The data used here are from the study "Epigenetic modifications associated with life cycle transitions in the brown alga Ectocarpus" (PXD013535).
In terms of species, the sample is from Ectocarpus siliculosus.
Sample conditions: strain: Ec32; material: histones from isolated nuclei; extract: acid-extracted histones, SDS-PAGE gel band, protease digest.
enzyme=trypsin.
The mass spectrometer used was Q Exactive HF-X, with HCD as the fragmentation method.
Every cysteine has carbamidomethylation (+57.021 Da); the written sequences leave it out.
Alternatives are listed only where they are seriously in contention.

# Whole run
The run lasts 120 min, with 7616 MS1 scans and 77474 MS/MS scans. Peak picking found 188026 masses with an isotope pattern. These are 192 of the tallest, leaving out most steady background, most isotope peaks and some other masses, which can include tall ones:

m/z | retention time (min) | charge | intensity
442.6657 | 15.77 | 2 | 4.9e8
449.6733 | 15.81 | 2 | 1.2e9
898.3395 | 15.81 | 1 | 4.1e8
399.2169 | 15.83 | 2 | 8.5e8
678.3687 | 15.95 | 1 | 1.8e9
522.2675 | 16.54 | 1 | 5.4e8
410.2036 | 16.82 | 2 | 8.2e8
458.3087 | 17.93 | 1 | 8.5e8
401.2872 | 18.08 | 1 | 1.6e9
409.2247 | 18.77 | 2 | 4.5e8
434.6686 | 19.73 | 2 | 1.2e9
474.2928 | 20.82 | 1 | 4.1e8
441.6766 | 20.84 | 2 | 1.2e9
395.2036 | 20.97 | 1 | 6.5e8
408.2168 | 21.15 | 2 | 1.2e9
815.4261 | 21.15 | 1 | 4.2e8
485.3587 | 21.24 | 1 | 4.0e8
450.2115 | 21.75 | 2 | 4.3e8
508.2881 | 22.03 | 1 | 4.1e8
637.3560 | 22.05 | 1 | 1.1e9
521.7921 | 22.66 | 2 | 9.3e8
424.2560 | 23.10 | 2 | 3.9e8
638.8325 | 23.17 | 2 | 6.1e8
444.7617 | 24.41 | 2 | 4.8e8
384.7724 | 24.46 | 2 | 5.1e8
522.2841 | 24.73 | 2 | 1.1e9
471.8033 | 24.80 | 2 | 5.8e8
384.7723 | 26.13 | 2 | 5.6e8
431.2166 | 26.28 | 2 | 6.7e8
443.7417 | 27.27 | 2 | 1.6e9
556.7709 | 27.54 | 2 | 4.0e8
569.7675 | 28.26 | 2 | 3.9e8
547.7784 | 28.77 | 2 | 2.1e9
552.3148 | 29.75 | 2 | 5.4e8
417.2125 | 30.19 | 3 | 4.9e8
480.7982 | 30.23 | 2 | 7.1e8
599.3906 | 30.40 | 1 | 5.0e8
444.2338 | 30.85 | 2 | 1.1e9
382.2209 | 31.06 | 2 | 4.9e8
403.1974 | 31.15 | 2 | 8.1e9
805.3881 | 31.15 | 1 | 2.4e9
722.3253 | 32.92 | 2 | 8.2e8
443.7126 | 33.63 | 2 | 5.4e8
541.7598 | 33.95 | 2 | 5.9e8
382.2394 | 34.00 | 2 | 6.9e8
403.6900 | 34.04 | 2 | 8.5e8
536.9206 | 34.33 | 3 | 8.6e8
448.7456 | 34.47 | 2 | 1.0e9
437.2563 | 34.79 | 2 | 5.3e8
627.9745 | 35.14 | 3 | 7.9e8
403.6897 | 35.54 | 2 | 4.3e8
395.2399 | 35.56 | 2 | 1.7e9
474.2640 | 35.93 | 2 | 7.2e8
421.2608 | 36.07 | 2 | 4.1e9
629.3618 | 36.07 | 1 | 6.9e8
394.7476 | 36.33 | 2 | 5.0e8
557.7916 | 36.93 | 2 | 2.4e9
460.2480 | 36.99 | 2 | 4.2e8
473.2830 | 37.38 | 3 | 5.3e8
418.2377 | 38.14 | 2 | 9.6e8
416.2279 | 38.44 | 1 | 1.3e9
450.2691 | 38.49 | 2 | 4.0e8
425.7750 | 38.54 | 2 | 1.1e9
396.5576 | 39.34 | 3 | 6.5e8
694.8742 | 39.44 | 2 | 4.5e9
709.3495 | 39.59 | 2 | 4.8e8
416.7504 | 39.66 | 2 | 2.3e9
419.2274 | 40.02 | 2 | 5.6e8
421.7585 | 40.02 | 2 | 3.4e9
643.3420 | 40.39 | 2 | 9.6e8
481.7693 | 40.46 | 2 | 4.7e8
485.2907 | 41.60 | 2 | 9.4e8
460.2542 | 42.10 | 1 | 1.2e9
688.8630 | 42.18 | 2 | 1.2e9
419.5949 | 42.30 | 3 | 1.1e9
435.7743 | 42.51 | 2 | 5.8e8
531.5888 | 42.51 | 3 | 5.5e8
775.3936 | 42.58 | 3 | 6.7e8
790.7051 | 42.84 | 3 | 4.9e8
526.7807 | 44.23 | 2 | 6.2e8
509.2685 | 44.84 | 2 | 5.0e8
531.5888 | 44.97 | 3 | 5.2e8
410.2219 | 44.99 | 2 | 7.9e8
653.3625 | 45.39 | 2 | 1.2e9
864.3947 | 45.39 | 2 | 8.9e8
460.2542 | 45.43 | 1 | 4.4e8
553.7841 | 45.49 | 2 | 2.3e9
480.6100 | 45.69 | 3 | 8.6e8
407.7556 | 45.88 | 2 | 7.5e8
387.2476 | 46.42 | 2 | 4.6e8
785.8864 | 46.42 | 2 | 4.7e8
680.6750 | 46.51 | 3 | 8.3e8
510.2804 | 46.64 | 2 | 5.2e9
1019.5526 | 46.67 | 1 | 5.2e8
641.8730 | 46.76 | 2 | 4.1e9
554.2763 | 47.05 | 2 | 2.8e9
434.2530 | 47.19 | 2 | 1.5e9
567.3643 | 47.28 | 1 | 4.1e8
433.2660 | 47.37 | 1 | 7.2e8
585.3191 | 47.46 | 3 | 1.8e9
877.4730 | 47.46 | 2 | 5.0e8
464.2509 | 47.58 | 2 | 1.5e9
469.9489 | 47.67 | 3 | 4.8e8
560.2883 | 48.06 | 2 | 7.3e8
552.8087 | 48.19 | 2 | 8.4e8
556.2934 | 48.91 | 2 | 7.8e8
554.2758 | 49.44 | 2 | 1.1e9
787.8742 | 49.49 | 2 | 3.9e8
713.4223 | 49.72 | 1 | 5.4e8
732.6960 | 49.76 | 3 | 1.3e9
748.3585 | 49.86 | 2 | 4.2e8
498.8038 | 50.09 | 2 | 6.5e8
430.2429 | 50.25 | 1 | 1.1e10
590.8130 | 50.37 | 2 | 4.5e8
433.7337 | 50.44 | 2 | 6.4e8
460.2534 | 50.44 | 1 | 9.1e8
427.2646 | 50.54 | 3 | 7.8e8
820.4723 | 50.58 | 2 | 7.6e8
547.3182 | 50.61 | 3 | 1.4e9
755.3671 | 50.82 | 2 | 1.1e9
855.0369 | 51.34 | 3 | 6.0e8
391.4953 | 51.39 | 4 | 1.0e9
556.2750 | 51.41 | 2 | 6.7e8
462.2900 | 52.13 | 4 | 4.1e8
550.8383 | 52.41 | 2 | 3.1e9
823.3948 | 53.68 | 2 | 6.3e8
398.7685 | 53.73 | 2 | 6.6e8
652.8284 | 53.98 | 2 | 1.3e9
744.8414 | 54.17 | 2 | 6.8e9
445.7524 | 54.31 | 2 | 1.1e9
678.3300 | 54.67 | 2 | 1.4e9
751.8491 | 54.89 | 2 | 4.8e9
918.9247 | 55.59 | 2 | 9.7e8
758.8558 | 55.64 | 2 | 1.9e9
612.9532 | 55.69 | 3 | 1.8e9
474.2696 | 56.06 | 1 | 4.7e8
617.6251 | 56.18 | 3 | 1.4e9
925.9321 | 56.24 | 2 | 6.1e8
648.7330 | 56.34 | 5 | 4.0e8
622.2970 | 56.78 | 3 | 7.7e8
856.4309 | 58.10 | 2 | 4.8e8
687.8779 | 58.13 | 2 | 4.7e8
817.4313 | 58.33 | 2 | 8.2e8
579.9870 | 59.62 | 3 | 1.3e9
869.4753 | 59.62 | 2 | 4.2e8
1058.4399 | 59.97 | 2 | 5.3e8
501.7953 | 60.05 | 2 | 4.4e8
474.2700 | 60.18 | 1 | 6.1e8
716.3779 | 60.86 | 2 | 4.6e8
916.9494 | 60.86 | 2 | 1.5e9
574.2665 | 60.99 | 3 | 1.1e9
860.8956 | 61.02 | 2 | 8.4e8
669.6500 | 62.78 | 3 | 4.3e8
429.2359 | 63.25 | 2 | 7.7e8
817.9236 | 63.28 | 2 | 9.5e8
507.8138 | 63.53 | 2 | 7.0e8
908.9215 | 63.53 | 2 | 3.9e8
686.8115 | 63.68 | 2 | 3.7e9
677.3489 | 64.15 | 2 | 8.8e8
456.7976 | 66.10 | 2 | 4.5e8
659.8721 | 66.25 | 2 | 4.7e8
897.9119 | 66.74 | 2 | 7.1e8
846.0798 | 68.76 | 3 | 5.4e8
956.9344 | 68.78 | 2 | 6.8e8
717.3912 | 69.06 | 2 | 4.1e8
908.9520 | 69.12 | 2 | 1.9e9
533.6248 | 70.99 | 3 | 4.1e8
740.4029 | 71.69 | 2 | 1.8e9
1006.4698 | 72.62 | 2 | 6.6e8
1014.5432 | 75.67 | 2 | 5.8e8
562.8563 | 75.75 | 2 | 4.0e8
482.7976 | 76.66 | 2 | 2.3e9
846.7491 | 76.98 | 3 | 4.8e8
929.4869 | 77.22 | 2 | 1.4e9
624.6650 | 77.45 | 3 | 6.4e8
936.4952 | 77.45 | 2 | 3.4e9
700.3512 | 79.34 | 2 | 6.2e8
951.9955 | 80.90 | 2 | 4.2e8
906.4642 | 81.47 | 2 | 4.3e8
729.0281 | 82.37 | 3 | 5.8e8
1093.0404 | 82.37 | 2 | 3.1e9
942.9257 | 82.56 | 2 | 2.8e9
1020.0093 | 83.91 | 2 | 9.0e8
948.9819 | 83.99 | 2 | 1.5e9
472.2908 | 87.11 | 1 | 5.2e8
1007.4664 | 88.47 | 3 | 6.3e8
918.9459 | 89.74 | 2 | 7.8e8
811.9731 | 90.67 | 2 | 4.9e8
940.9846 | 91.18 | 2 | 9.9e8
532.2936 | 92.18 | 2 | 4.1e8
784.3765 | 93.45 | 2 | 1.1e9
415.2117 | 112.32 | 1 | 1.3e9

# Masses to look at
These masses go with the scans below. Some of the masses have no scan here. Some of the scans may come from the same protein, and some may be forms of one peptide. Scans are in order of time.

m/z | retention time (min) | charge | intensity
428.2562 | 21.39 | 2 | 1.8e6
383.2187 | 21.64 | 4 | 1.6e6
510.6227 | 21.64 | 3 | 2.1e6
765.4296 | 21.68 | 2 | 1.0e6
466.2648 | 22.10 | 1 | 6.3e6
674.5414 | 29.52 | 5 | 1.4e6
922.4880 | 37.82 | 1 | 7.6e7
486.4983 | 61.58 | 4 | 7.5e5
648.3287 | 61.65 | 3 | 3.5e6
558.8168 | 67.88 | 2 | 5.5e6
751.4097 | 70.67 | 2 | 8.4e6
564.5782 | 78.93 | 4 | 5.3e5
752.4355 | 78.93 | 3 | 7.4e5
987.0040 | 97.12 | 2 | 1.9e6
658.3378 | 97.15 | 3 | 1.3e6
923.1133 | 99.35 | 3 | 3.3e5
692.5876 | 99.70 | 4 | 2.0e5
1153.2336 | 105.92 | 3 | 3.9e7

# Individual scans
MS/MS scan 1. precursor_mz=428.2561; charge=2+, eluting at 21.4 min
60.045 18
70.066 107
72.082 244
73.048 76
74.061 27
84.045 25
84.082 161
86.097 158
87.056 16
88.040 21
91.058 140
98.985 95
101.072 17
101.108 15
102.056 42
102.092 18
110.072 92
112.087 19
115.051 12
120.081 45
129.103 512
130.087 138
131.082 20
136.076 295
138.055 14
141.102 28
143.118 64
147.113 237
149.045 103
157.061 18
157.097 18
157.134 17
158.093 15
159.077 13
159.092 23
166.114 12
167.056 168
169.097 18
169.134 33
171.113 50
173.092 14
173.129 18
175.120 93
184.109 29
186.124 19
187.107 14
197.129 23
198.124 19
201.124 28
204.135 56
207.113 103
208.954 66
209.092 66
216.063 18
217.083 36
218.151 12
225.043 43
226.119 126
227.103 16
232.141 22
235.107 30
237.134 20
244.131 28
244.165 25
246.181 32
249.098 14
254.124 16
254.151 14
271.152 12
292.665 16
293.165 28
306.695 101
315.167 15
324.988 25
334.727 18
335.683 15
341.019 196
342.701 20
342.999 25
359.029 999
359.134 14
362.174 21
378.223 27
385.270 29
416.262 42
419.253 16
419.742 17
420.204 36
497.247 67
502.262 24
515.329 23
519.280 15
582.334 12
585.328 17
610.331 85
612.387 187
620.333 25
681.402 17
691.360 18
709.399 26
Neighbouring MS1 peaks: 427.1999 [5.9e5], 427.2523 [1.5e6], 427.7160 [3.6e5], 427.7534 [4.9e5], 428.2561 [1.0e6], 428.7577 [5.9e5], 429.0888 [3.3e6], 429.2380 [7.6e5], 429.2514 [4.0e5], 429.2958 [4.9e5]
Fragment assignments: y1 +K at 147.113; y2 +V at 246.181; b2 +NR at 271.152; b4 +PE at 497.247; b5 +L at 610.331; b6 +V at 709.399; y1-H2O at 129.103; y1-NH3 at 130.087; b2-NH3 at 254.124; a1 at 87.056; a5 at 582.334; a6 at 681.402; p-H2O^2+ at 419.253; p-NH3^2+ at 419.742; Imm-P at 70.066; Imm-V at 72.082; Imm-E-H2O at 84.045; Imm-K-NH3 at 84.082; Imm-L/I at 86.097; Imm-K at 101.108; Imm-E at 102.056; Imm-R-NH3 at 112.087
Candidates:
1. NRPELVK: 45%
2. another sequence or form: 55%

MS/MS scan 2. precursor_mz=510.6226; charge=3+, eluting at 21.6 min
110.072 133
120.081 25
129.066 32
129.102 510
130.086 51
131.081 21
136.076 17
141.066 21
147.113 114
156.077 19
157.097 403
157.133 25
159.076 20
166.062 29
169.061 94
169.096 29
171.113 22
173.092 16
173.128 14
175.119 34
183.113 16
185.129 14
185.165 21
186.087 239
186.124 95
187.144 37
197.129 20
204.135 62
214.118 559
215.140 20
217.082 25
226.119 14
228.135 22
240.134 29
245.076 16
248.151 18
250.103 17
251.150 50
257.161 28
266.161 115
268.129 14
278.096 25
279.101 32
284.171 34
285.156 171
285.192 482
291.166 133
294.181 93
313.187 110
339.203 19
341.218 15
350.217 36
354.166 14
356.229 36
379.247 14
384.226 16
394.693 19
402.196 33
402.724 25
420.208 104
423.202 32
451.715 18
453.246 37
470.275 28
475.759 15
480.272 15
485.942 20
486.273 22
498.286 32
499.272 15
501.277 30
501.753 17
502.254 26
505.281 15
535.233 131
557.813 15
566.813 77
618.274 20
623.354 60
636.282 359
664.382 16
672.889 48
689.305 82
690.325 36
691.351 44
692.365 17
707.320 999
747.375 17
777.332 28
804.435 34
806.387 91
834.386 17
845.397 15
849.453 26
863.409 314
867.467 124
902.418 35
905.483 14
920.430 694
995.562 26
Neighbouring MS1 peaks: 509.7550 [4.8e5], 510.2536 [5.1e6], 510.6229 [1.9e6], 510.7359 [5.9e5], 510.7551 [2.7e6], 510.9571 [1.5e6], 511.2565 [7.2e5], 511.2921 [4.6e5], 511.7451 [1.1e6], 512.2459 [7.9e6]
Fragment assignments: y1 +K at 147.113; y2 +H at 284.171; y4 +SV at 470.275; y8 at 867.467; y9 +K at 995.562; y9^2+ at 498.286; y10^2+ +H at 566.813; y11^2+ +I at 623.354; y12^2+ +V at 672.889; b2 +GQ at 186.087; b3 +V at 285.156; y1-H2O at 129.102; y1-NH3 at 130.086; y2-H2O at 266.161; y4-NH3 at 453.246; y8-H2O at 849.453; y10-H2O^2+ at 557.813; y12-NH3^2+ at 664.382; b2-NH3 at 169.061; b3-NH3 at 268.129; a3 at 257.161; Imm-H at 110.072
Candidates:
1. GQVIHKPNSVSVHK: 99%
Probably mixed in: VGGVATDESGK (2+, m/z 510.25): b2 at 157.097; y2 at 204.135; b3 at 214.118; y3 at 291.166; b4 at 313.187; b5 at 384.226; y4 at 420.208; y5 at 535.233; y6 at 636.282; y7 at 707.320; y8 at 806.387; y9 at 863.409; y10 at 920.430

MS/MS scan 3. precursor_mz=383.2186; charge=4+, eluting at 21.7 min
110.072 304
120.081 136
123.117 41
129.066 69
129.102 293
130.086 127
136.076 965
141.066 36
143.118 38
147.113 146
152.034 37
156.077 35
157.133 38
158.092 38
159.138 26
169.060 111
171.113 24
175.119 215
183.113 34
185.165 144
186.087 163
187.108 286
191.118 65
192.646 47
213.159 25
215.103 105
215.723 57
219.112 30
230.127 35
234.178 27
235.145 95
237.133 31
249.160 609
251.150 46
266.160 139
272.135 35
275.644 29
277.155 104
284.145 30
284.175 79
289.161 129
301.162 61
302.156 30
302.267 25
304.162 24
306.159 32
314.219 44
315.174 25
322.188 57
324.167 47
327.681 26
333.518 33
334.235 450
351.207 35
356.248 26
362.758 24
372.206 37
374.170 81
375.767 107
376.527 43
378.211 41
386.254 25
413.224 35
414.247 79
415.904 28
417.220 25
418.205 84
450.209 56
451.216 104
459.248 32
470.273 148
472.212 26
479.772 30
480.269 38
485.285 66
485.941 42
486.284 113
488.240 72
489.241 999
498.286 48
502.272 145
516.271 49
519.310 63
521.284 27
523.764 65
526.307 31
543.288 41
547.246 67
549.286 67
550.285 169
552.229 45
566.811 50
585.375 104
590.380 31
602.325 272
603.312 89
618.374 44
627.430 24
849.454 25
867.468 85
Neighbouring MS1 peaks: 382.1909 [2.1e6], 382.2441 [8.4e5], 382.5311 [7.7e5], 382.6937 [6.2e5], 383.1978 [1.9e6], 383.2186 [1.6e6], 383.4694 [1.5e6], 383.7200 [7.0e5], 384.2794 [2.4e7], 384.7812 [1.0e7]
The same neutral mass as scan 2, in a different charge state and at about the same time. Recurring here: scan 2's b2, y1, y2, y4, y8, y9^2+ and y10^2+.
Fragment assignments: y1 +K at 147.113; y2 +H at 284.175; y4 +SV at 470.273; y8 at 867.468; y9^2+ +K at 498.286; y10^2+ +H at 566.811; y10^3+ at 378.211; y11^3+ +I at 415.904; b2 +GQ at 186.087; y1-H2O at 129.102; y1-NH3 at 130.086; y2-H2O at 266.160; y8-H2O at 849.454; b2-NH3 at 169.060; a2 at 158.092; Imm-H at 110.072
Candidates:
1. GQVIHKPNSVSVHK: 90%

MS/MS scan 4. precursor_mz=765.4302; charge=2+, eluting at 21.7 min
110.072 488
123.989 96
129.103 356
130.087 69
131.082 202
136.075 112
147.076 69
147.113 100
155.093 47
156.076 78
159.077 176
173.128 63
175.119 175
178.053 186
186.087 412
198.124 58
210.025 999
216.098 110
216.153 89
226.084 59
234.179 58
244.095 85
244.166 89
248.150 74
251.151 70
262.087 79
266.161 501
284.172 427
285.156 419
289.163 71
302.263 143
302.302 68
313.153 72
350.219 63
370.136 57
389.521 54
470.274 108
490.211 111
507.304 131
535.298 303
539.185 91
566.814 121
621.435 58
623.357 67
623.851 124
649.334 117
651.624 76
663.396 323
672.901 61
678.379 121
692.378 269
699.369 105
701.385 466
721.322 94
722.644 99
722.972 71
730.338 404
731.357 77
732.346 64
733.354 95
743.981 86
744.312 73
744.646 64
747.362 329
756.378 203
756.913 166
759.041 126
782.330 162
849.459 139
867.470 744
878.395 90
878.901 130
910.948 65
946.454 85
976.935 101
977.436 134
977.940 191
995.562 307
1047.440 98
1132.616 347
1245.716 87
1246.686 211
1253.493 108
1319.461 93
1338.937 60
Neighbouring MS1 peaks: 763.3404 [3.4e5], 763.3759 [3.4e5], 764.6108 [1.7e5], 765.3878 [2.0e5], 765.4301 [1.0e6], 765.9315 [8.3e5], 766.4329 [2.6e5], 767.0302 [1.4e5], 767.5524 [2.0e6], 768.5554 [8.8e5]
Same neutral mass as scan 2, in a different charge state and at about the same time. Recurring here: that scan's b3, y1, y2, y4, y8, y9, y10^2+ and y11^2+.
Fragment assignments: y1 +K at 147.113; y2 +H at 284.172; y4 +SV at 470.274; y8 at 867.470; y9 +K at 995.562; y10 +H at 1132.616; y10^2+ at 566.814; y11 +I at 1245.716; y11^2+ at 623.357; b2 +GQ at 186.087; b3 +V at 285.156; b5 +IH at 535.298; b6 +K at 663.396; b12 at 1246.686; b12^2+ at 623.851; b13^2+ +H at 692.378; y1-H2O at 129.103; y1-NH3 at 130.087; y2-H2O at 266.161; y8-H2O at 849.459; a5 at 507.304; p-NH3^2+ at 756.913; internal-VIH at 350.219; Imm-H at 110.072
Candidates:
1. GQVIHKPNSVSVHK: 99%

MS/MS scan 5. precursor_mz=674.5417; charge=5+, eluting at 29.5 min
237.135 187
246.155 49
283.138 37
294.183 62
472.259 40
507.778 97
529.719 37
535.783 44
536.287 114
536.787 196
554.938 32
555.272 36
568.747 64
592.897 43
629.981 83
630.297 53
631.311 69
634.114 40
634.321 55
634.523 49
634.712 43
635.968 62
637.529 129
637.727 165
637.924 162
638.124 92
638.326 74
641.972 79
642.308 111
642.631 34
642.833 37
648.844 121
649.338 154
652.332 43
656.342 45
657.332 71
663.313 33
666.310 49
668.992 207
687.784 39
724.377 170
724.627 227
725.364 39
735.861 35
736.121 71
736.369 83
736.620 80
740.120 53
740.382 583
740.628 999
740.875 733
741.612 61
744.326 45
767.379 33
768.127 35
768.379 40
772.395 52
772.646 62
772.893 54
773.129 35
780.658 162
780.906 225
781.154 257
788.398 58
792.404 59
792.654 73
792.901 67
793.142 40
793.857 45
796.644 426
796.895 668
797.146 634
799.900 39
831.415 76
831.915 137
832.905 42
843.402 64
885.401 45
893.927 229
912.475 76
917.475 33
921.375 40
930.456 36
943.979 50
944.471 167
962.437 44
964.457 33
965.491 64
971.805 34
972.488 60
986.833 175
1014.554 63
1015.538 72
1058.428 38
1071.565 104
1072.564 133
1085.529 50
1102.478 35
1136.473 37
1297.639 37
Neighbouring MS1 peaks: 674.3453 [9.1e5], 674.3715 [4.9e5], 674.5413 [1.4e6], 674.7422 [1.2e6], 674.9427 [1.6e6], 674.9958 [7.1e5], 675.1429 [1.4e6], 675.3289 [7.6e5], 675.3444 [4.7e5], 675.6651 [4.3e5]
Fragment assignments: no assignments
Candidates: no peptide assigned

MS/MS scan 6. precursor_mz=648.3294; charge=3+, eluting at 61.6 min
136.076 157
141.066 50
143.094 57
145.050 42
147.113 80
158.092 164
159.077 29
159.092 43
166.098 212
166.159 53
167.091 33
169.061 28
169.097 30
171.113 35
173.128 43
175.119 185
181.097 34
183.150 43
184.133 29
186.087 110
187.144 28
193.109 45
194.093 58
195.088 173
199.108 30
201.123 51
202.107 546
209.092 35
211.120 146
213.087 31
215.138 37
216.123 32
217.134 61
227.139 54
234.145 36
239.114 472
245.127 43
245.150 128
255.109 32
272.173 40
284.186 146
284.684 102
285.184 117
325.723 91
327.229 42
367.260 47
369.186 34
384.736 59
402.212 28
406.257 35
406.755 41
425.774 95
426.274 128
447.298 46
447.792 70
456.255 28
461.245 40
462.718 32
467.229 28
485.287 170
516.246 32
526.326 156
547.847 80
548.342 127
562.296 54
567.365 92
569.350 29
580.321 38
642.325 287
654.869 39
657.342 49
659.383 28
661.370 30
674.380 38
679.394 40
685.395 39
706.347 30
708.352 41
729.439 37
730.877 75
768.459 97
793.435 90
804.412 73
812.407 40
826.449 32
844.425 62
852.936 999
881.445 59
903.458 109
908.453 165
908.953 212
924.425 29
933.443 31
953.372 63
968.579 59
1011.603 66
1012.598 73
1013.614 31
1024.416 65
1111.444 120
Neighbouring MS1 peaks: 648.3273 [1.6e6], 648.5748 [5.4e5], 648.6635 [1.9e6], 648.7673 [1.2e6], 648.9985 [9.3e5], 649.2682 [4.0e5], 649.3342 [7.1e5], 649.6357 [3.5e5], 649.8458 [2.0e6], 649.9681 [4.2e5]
Fragment assignments: y1 +R at 175.119; y6 at 793.435; y10^2+ at 657.342; y11^2+ +F at 730.877; y12^2+ +F at 804.412; y13^2+ +P at 852.936; y14^2+ +T at 903.458; b2 +HT at 239.114; y1-NH3 at 158.092; y13-NH3^2+ at 844.425; a2 at 211.120; p-H2O^3+ at 642.325; Imm-Y at 136.076
Candidates:
1. HTPFFSNYRPQFFVR: 99%

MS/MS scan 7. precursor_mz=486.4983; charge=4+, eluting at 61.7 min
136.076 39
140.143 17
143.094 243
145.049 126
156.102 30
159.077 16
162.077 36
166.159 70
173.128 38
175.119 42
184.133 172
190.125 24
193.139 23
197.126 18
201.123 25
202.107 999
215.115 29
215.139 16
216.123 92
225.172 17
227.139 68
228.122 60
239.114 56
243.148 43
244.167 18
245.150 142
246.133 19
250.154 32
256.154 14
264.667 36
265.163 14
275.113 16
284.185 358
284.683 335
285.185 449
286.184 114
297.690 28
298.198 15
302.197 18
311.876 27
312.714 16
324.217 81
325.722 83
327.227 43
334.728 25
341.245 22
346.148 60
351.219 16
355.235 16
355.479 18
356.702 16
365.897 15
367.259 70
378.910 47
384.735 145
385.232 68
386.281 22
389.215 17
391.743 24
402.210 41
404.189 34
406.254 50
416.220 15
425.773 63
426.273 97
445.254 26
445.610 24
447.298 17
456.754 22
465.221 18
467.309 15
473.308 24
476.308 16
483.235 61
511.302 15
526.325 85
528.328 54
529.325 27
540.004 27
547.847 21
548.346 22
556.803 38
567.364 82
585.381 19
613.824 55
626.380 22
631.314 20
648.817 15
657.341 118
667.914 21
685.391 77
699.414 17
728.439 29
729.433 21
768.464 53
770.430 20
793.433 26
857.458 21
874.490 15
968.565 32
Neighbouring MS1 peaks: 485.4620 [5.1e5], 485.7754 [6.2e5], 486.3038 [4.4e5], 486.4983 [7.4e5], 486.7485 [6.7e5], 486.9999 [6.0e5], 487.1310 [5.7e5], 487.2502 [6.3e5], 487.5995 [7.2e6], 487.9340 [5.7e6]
The same neutral mass as scan 6, in a different charge state and at about the same time. The peaks in common include scan 6's b2, y1, y6 and y10^2+.
Fragment assignments: y1 +R at 175.119; y6 at 793.433; y8^2+ +YR at 556.803; y9^2+ +N at 613.824; y10^2+ +S at 657.341; b2 +HT at 239.114; b4 +PF at 483.235; b4-H2O at 465.221; Imm-Y at 136.076
Candidates:
1. HTPFFSNYRPQFFVR: 90%

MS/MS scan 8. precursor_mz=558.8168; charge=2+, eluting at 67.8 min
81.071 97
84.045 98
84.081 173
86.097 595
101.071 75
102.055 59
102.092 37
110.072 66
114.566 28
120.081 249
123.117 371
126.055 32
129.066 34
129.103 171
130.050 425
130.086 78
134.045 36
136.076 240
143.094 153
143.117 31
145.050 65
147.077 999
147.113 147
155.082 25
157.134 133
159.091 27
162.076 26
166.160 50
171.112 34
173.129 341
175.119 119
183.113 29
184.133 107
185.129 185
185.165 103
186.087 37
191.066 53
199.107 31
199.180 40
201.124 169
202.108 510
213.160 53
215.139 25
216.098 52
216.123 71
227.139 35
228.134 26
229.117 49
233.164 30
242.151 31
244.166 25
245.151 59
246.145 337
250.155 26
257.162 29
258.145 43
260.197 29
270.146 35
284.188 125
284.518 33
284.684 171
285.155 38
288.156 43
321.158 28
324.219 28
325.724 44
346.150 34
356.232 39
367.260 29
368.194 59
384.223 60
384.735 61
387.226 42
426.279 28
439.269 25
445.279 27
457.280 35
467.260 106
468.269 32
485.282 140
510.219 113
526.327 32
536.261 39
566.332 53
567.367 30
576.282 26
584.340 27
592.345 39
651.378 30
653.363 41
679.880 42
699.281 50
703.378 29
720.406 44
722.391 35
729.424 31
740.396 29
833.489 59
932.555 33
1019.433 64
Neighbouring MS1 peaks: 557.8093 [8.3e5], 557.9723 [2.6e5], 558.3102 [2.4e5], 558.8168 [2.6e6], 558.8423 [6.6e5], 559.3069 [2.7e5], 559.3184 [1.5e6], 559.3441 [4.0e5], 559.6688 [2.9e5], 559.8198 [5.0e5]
Fragment assignments: y1 +Q at 147.077; y2 +V at 246.145; b2 +TV at 201.124; b3 +G at 258.145; b7 at 584.340; y1-H2O at 129.066; y1-NH3 at 130.050; y2-H2O at 228.134; y2-NH3 at 229.117; b2-H2O at 183.113; b5-H2O at 368.194; b6-H2O at 467.260; b7-H2O at 566.332; b8-H2O at 653.363; b9-H2O at 740.396; a2 at 173.129; internal-GAG at 186.087; internal-SSI-H2O at 270.146; internal-VGAG at 285.155; internal-SSI at 288.156; internal-VSSI at 387.226; Imm-Q-NH3 at 84.045; Imm-L/I at 86.097; Imm-Q at 101.071
Candidates:
1. TVGAGVVSSIVQ: 90%
Probably mixed in: ALVLQFGQIK (2+, m/z 558.84): y1 at 147.113; b2 at 185.129; y2 at 260.197; y4 at 445.279; y5 at 592.345; y6 at 720.406; y7 at 833.489; y8 at 932.555

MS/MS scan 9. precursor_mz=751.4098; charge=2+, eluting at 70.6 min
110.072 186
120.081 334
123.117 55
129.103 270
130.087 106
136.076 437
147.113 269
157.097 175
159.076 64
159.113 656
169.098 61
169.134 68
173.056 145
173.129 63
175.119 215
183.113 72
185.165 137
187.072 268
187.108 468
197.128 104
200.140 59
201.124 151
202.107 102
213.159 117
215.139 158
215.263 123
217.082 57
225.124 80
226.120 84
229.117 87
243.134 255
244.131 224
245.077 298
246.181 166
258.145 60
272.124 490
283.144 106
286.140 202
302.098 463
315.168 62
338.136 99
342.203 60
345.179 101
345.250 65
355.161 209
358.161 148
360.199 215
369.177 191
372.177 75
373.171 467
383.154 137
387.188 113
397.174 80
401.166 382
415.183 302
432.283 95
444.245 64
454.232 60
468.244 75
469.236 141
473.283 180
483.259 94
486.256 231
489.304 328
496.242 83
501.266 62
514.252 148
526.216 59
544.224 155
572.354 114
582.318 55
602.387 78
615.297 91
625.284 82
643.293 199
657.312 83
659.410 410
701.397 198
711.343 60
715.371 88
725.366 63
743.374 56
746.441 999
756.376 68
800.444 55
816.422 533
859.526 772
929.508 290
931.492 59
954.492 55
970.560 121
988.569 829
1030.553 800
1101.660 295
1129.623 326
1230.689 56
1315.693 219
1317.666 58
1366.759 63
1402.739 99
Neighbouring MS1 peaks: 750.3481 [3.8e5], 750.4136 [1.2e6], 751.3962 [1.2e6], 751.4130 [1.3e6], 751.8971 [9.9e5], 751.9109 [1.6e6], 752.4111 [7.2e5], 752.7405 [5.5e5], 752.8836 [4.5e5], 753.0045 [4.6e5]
Fragment assignments: y1 +K at 147.113; y2 +V at 246.181; y3 +V at 345.250; y4 +S at 432.283; y5 +G at 489.304; y6 +I at 602.387; y7 +G at 659.410; y8 +S at 746.441; y9 +I at 859.526; y10 +E at 988.569; y11 +L at 1101.660; y12 +E at 1230.689; y14 +GD at 1402.739; b2 +VG at 157.097; b3 +D at 272.124; b4 +E at 401.166; b5 +L at 514.252; b6 +E at 643.293; b7 +I at 756.376; y1-NH3 at 130.087; y10-H2O at 970.560; b4-H2O at 383.154; b5-H2O at 496.242; b6-H2O at 625.284; a2 at 129.103; a3 at 244.131; a4 at 373.171; a5 at 486.256; a6 at 615.297; internal-ISG at 258.145; internal-GDE at 302.098; internal-SGIG at 315.168; internal-DEL at 358.161; internal-ELE at 372.177; internal-EISG at 387.188; internal-GDEL at 415.183
Candidates:
1. VGDELEISGIGSVVK: 99%

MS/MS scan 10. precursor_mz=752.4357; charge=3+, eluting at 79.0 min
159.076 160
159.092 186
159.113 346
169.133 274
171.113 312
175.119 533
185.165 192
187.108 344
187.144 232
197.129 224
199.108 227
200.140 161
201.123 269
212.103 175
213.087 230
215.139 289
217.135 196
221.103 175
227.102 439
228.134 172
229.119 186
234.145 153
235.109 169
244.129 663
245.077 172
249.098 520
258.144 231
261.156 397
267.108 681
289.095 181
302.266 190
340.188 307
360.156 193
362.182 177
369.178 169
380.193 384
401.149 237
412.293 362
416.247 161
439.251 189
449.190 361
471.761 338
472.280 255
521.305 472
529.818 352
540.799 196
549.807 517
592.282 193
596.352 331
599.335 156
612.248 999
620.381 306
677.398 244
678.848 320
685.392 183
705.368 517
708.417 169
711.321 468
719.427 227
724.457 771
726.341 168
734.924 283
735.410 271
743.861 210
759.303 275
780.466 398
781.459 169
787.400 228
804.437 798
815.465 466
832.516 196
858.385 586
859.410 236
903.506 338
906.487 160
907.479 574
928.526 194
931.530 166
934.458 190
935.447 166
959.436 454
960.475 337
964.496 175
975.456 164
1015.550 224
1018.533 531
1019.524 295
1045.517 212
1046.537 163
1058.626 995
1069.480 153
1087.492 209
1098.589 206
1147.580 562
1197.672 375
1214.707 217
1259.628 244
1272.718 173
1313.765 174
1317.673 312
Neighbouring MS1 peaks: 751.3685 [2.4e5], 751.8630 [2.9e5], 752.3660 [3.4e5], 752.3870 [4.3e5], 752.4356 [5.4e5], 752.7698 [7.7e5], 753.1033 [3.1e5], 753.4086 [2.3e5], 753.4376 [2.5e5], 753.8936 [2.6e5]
Fragment assignments: y2 +NK at 261.156; y4 +FL at 521.305; y5 +V at 620.381; y7 +LV at 832.516; y9 +PE at 1058.626; y9^2+ at 529.818; y11 +GV at 1214.707; y12 +V at 1313.765; b2 +EH at 267.108; b3 +I at 380.193; b6 +LLA at 677.398; b8^2+ +HQ at 471.761; b10 +VG at 1098.589; b10^2+ at 549.807; b11 +V at 1197.672; b11^2+ at 599.335; y2-NH3 at 244.129; y8-H2O^2+ at 472.280; b2-H2O at 249.098; b3-H2O at 362.182; b10-H2O^2+ at 540.799; internal-PEL at 340.188; internal-PELVVF at 685.392
Candidates:
1. EHILLAHQVGVPELVVFLNK: 99%

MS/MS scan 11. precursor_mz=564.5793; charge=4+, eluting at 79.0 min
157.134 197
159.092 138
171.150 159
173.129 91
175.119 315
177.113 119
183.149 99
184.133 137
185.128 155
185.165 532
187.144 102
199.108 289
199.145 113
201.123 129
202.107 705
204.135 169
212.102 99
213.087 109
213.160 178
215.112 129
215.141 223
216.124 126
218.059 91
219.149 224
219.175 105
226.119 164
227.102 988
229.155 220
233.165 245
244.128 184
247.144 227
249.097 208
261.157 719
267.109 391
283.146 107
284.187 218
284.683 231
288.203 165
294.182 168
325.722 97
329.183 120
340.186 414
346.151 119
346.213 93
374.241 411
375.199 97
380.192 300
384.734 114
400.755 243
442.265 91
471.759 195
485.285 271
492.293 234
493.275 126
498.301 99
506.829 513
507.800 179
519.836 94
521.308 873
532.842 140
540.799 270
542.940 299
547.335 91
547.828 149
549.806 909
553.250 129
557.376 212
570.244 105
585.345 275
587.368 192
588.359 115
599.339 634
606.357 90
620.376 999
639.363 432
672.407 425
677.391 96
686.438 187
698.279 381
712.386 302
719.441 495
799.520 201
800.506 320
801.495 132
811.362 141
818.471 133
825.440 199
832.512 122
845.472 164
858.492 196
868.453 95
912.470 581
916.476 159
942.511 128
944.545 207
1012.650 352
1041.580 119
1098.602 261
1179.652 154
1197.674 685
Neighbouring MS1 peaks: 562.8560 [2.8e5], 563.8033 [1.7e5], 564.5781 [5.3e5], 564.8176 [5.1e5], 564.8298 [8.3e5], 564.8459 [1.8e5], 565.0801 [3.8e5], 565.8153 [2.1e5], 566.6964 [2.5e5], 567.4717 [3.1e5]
Same neutral mass as scan 10, in a different charge state and at about the same time. Recurring here: scan 10's b8^2+, b10, b10^2+, b11, b11^2+, y2, y4 and y5.
Fragment assignments: y2 +NK at 261.157; y3 +L at 374.241; y4 +F at 521.308; y5 +V at 620.376; y6 +V at 719.441; b2 +EH at 267.109; b3 +I at 380.192; b4 +L at 493.275; b4^2+ at 247.144; b5 +L at 606.357; b6 +A at 677.391; b8 +HQ at 942.511; b8^2+ at 471.759; b9 +V at 1041.580; b10 +G at 1098.602; b10^2+ at 549.806; b11 +V at 1197.674; b11^2+ at 599.339; b13^2+ +PE at 712.386; b15^2+ +LV at 818.471; y2-NH3 at 244.128; y8-NH3 at 944.545; b2-H2O at 249.097; b5-H2O at 588.359; b10-H2O^2+ at 540.799; b11-H2O at 1179.652; internal-PEL at 340.186; internal-VVF at 346.213; internal-FLN at 375.199
Candidates:
1. EHILLAHQVGVPELVVFLNK: 99%

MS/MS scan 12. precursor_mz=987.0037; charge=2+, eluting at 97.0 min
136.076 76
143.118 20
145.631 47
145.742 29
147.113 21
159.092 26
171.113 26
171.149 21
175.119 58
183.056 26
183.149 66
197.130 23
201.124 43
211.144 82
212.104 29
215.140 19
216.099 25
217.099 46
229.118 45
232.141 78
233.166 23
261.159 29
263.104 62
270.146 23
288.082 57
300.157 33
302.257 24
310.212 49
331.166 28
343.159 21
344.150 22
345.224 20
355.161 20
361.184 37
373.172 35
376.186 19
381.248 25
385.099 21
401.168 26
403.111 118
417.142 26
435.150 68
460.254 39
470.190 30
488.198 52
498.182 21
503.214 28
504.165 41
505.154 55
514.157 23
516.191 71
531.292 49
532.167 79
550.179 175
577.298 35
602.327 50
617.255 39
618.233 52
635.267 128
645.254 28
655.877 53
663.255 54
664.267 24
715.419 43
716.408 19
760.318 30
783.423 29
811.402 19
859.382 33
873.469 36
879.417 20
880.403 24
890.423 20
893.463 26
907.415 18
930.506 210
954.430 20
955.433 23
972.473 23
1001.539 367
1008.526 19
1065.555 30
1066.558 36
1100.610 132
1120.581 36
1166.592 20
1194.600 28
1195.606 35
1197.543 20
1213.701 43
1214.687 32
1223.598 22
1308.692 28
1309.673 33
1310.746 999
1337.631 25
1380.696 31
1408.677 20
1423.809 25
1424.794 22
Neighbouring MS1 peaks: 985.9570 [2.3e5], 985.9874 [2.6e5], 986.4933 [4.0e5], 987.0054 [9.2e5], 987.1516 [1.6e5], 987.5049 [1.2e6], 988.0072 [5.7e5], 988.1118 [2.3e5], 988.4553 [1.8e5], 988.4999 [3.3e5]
Fragment assignments: y1 +R at 175.119; y2 +G at 232.141; y3 +E at 361.184; y4 +V at 460.254; y5 +A at 531.292; y6 +A at 602.327; y10 at 930.506; y11 +A at 1001.539; y12 +V at 1100.610; y13 +L at 1213.701; y14 +P at 1310.746; y14^2+ at 655.877; b2 +FD at 263.104; b4 +GD at 435.150; b5 +D at 550.179; b7 +IP at 760.318; b9 +LV at 972.473; b4-H2O at 417.142; b5-H2O at 532.167; b6-H2O at 645.254; internal-VA-CO at 143.118; internal-VA at 171.113; internal-IP-CO at 183.149; internal-DI-CO at 201.124; internal-IP at 211.144; internal-AGS at 216.099; internal-DI at 229.118; internal-DGD at 288.082; internal-AVE at 300.157; internal-PLV at 310.212; internal-PLVA at 381.248; internal-GDDI at 401.168; internal-DGDD at 403.111
Candidates:
1. FDGDDIPLVAGSALAAVEGR: 99%

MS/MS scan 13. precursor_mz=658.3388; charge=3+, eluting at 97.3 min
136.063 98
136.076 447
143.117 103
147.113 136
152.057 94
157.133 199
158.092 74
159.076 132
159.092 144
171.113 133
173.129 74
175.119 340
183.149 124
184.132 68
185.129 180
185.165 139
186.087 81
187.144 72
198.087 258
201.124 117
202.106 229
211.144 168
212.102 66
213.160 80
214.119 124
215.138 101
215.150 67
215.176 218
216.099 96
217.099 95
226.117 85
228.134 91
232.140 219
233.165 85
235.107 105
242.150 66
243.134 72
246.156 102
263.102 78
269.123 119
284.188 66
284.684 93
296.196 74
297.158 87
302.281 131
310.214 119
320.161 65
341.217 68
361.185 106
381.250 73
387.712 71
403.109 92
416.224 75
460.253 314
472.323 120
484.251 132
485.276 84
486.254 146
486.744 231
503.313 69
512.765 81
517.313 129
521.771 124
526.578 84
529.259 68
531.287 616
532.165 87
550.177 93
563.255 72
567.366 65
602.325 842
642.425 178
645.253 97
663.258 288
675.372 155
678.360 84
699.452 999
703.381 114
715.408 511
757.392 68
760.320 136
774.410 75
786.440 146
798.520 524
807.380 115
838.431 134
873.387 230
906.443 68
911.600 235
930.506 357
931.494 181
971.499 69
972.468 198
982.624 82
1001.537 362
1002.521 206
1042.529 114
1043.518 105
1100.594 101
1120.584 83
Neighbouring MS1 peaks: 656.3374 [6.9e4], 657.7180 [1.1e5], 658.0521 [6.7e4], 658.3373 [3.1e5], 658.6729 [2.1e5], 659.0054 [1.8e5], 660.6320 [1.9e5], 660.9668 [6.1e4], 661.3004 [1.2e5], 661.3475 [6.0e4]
Same neutral mass as scan 12, in a different charge state and at about the same time. Recurring here: scan 12's y2, y3, y4, y5, y6, y10, y11 and y12.
Fragment assignments: y1 +R at 175.119; y2 +G at 232.140; y3 +E at 361.185; y4 +V at 460.253; y5 +A at 531.287; y6 +A at 602.325; y7 +L at 715.408; y8 +A at 786.440; y10 +GS at 930.506; y11 +A at 1001.537; y12 +V at 1100.594; b2 +FD at 263.102; b5 +GDD at 550.177; b6 +I at 663.258; b7 +P at 760.320; b8 +L at 873.387; b9 +V at 972.468; b10 +A at 1043.518; y1-NH3 at 158.092; b5-H2O at 532.165; b6-H2O at 645.253; a2 at 235.107; internal-AGS-H2O at 198.087; internal-AGS at 216.099; internal-VAG at 228.134; internal-AAV at 242.150; internal-PLV at 310.214; internal-LVAG at 341.217; internal-PLVA at 381.250; internal-DGDD at 403.109
Candidates:
1. FDGDDIPLVAGSALAAVEGR: 99%

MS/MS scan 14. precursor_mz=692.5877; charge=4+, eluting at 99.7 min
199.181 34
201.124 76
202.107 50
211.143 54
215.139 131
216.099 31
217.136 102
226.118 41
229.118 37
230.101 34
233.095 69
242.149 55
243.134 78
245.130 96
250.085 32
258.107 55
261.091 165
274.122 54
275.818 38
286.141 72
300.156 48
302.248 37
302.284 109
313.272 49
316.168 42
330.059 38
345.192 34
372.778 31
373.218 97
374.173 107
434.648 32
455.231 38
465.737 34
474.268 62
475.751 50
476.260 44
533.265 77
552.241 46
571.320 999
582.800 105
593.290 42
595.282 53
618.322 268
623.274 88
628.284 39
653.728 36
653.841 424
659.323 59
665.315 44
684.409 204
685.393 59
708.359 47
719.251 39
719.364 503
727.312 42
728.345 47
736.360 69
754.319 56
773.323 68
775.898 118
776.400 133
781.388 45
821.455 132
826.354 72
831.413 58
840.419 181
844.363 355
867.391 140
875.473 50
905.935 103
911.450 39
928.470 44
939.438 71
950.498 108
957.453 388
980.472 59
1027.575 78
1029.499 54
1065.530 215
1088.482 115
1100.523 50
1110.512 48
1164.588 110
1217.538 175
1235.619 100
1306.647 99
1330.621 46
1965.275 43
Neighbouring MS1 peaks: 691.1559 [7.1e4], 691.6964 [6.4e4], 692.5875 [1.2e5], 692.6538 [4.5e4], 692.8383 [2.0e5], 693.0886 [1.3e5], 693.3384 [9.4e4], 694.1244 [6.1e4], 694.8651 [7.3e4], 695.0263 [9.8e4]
Fragment assignments: y3 +PTR at 373.218; y4 +T at 474.268; y5 +P at 571.320; y6 +I at 684.409; y7 +H at 821.455; y8 +E at 950.498; y8^2+ at 475.751; y9 +D at 1065.530; y9^2+ at 533.265; y10 +V at 1164.588; y10^2+ at 582.800; y11 +A at 1235.619; y11^2+ at 618.322; y12 +A at 1306.647; y12^2+ at 653.841; y13^2+ +M at 719.364; y14^2+ +L at 775.898; y15^2+ +E at 840.419; y16^2+ +M at 905.935; b7 at 773.323; b8 +A at 844.363; b9 +I at 957.453; b10 +M at 1088.482; b11 +E at 1217.538; b12 +L at 1330.621; y4-NH3^2+ at 229.118; y15-H2O^2+ at 831.413; b2-H2O at 226.118; b8-H2O at 826.354; b9-H2O at 939.438; internal-IP at 211.143; internal-EL-CO at 215.139; internal-IM-CO at 217.136; internal-ME-CO at 233.095; internal-AAV at 242.149; internal-EL at 243.134; internal-IM at 245.130; internal-ME at 261.091; internal-MAA at 274.122; internal-AIM at 316.168; internal-IME at 374.173; y14^2+ M+1 at 776.400
Candidates:
1. DKEVGEDAIMELMAAVDEHIPTPTR: 99%

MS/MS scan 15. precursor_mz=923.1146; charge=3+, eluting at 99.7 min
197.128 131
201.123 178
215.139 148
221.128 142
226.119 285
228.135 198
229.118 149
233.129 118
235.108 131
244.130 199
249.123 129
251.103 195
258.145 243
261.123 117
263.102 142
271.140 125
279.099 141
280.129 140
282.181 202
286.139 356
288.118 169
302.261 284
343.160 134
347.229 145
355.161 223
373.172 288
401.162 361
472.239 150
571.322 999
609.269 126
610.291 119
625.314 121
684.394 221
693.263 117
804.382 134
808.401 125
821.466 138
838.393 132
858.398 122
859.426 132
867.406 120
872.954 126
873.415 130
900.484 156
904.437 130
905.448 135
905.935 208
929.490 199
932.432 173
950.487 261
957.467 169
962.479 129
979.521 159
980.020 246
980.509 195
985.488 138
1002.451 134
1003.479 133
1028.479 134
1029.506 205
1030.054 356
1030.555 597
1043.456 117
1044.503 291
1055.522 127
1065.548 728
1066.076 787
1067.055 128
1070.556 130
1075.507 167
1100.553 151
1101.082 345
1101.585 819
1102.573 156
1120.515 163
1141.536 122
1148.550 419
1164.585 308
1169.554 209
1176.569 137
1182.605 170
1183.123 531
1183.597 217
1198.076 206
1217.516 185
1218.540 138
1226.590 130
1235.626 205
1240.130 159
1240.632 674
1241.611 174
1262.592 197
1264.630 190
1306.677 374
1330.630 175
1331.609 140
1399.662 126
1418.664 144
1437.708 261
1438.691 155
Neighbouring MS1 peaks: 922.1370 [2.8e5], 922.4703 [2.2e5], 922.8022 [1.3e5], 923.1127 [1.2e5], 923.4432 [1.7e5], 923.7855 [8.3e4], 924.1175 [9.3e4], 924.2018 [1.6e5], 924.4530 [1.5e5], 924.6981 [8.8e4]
The same neutral mass as scan 14, at another charge and at about the same time. Recurring here: scan 14's y5, y6, y7, y8, y9, y10, y11 and y16^2+.
Fragment assignments: y5 at 571.322; y6 +I at 684.394; y7 +H at 821.466; y8 +E at 950.487; y9 +D at 1065.548; y10 +V at 1164.585; y11 +A at 1235.626; y12 +A at 1306.677; y13 +M at 1437.708; y16^2+ +MEL at 905.935; y17^2+ +I at 962.479; y19^2+ +DA at 1055.522; y21^2+ +GE at 1148.550; y23^2+ +EV at 1262.592; b2 +DK at 244.130; b3 +E at 373.172; b4 +V at 472.239; b9 at 957.467; b11 +ME at 1217.516; b11^2+ at 609.269; b12 +L at 1330.630; b22^2+ at 1198.076; b2-H2O at 226.119; b3-H2O at 355.161; internal-EVG at 286.139
Candidates:
1. DKEVGEDAIMELMAAVDEHIPTPTR: 99%

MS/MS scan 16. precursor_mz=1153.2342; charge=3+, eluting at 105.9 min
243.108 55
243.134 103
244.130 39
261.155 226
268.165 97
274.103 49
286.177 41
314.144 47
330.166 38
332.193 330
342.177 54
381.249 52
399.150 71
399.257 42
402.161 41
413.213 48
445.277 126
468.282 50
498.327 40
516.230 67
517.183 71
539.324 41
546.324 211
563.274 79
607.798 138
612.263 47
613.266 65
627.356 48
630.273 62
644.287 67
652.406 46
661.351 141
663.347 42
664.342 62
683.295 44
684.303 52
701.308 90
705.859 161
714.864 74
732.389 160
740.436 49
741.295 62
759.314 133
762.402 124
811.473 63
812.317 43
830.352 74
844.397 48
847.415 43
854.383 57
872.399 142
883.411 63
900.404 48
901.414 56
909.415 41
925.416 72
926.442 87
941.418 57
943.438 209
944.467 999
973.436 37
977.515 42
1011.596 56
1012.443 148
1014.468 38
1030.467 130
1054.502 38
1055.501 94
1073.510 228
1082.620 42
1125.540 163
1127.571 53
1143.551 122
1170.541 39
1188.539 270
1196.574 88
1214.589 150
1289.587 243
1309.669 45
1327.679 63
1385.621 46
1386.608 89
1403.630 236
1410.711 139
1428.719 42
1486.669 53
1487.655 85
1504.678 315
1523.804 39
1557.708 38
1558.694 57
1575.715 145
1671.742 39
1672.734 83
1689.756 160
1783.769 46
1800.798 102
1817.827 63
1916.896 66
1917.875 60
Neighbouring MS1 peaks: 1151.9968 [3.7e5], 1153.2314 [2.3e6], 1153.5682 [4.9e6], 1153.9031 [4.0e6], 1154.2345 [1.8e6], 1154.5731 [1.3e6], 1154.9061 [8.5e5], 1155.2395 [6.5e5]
Fragment assignments: no assignments
Candidates: unknown

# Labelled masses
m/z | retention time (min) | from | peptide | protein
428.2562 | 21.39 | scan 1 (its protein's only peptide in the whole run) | NRPELVK (only a guess) | Hydrolase of the alpha/beta fold superfamily (D8LS83), if the peptide is right (rests on one peptide)
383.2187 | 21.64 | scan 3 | GQVIHKPNSVSVHK | Tuf1
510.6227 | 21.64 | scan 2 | GQVIHKPNSVSVHK | Tuf1
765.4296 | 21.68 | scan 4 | GQVIHKPNSVSVHK | Tuf1
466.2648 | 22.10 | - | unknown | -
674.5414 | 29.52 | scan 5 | unknown | -
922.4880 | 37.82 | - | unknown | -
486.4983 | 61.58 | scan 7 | HTPFFSNYRPQFFVR | Tuf1
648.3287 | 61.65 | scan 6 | HTPFFSNYRPQFFVR | Tuf1
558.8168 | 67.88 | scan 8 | TVGAGVVSSIVQ | Tuf1
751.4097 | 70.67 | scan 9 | VGDELEISGIGSVVK | Tuf1
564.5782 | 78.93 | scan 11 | EHILLAHQVGVPELVVFLNK | Tuf1
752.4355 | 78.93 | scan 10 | EHILLAHQVGVPELVVFLNK | Tuf1
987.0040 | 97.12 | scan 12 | FDGDDIPLVAGSALAAVEGR | Tuf1
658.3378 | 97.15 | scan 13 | FDGDDIPLVAGSALAAVEGR | Tuf1
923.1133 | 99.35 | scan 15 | DKEVGEDAIMELMAAVDEHIPTPTR | Tuf1
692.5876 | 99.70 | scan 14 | DKEVGEDAIMELMAAVDEHIPTPTR | Tuf1
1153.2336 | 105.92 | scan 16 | unknown | -

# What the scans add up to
- Scans 2, 3, 4, 6, 7, 8, 9, 10, 11, 12, 13, 14 and 15: 7 peptides of Elongation factor Tu, chloroplastic (Tuf1, D8LDT2). These scans cover residues 165-184, 212-256, 290-304, 341-354, 371-385 and 434-445 of its 445 residues.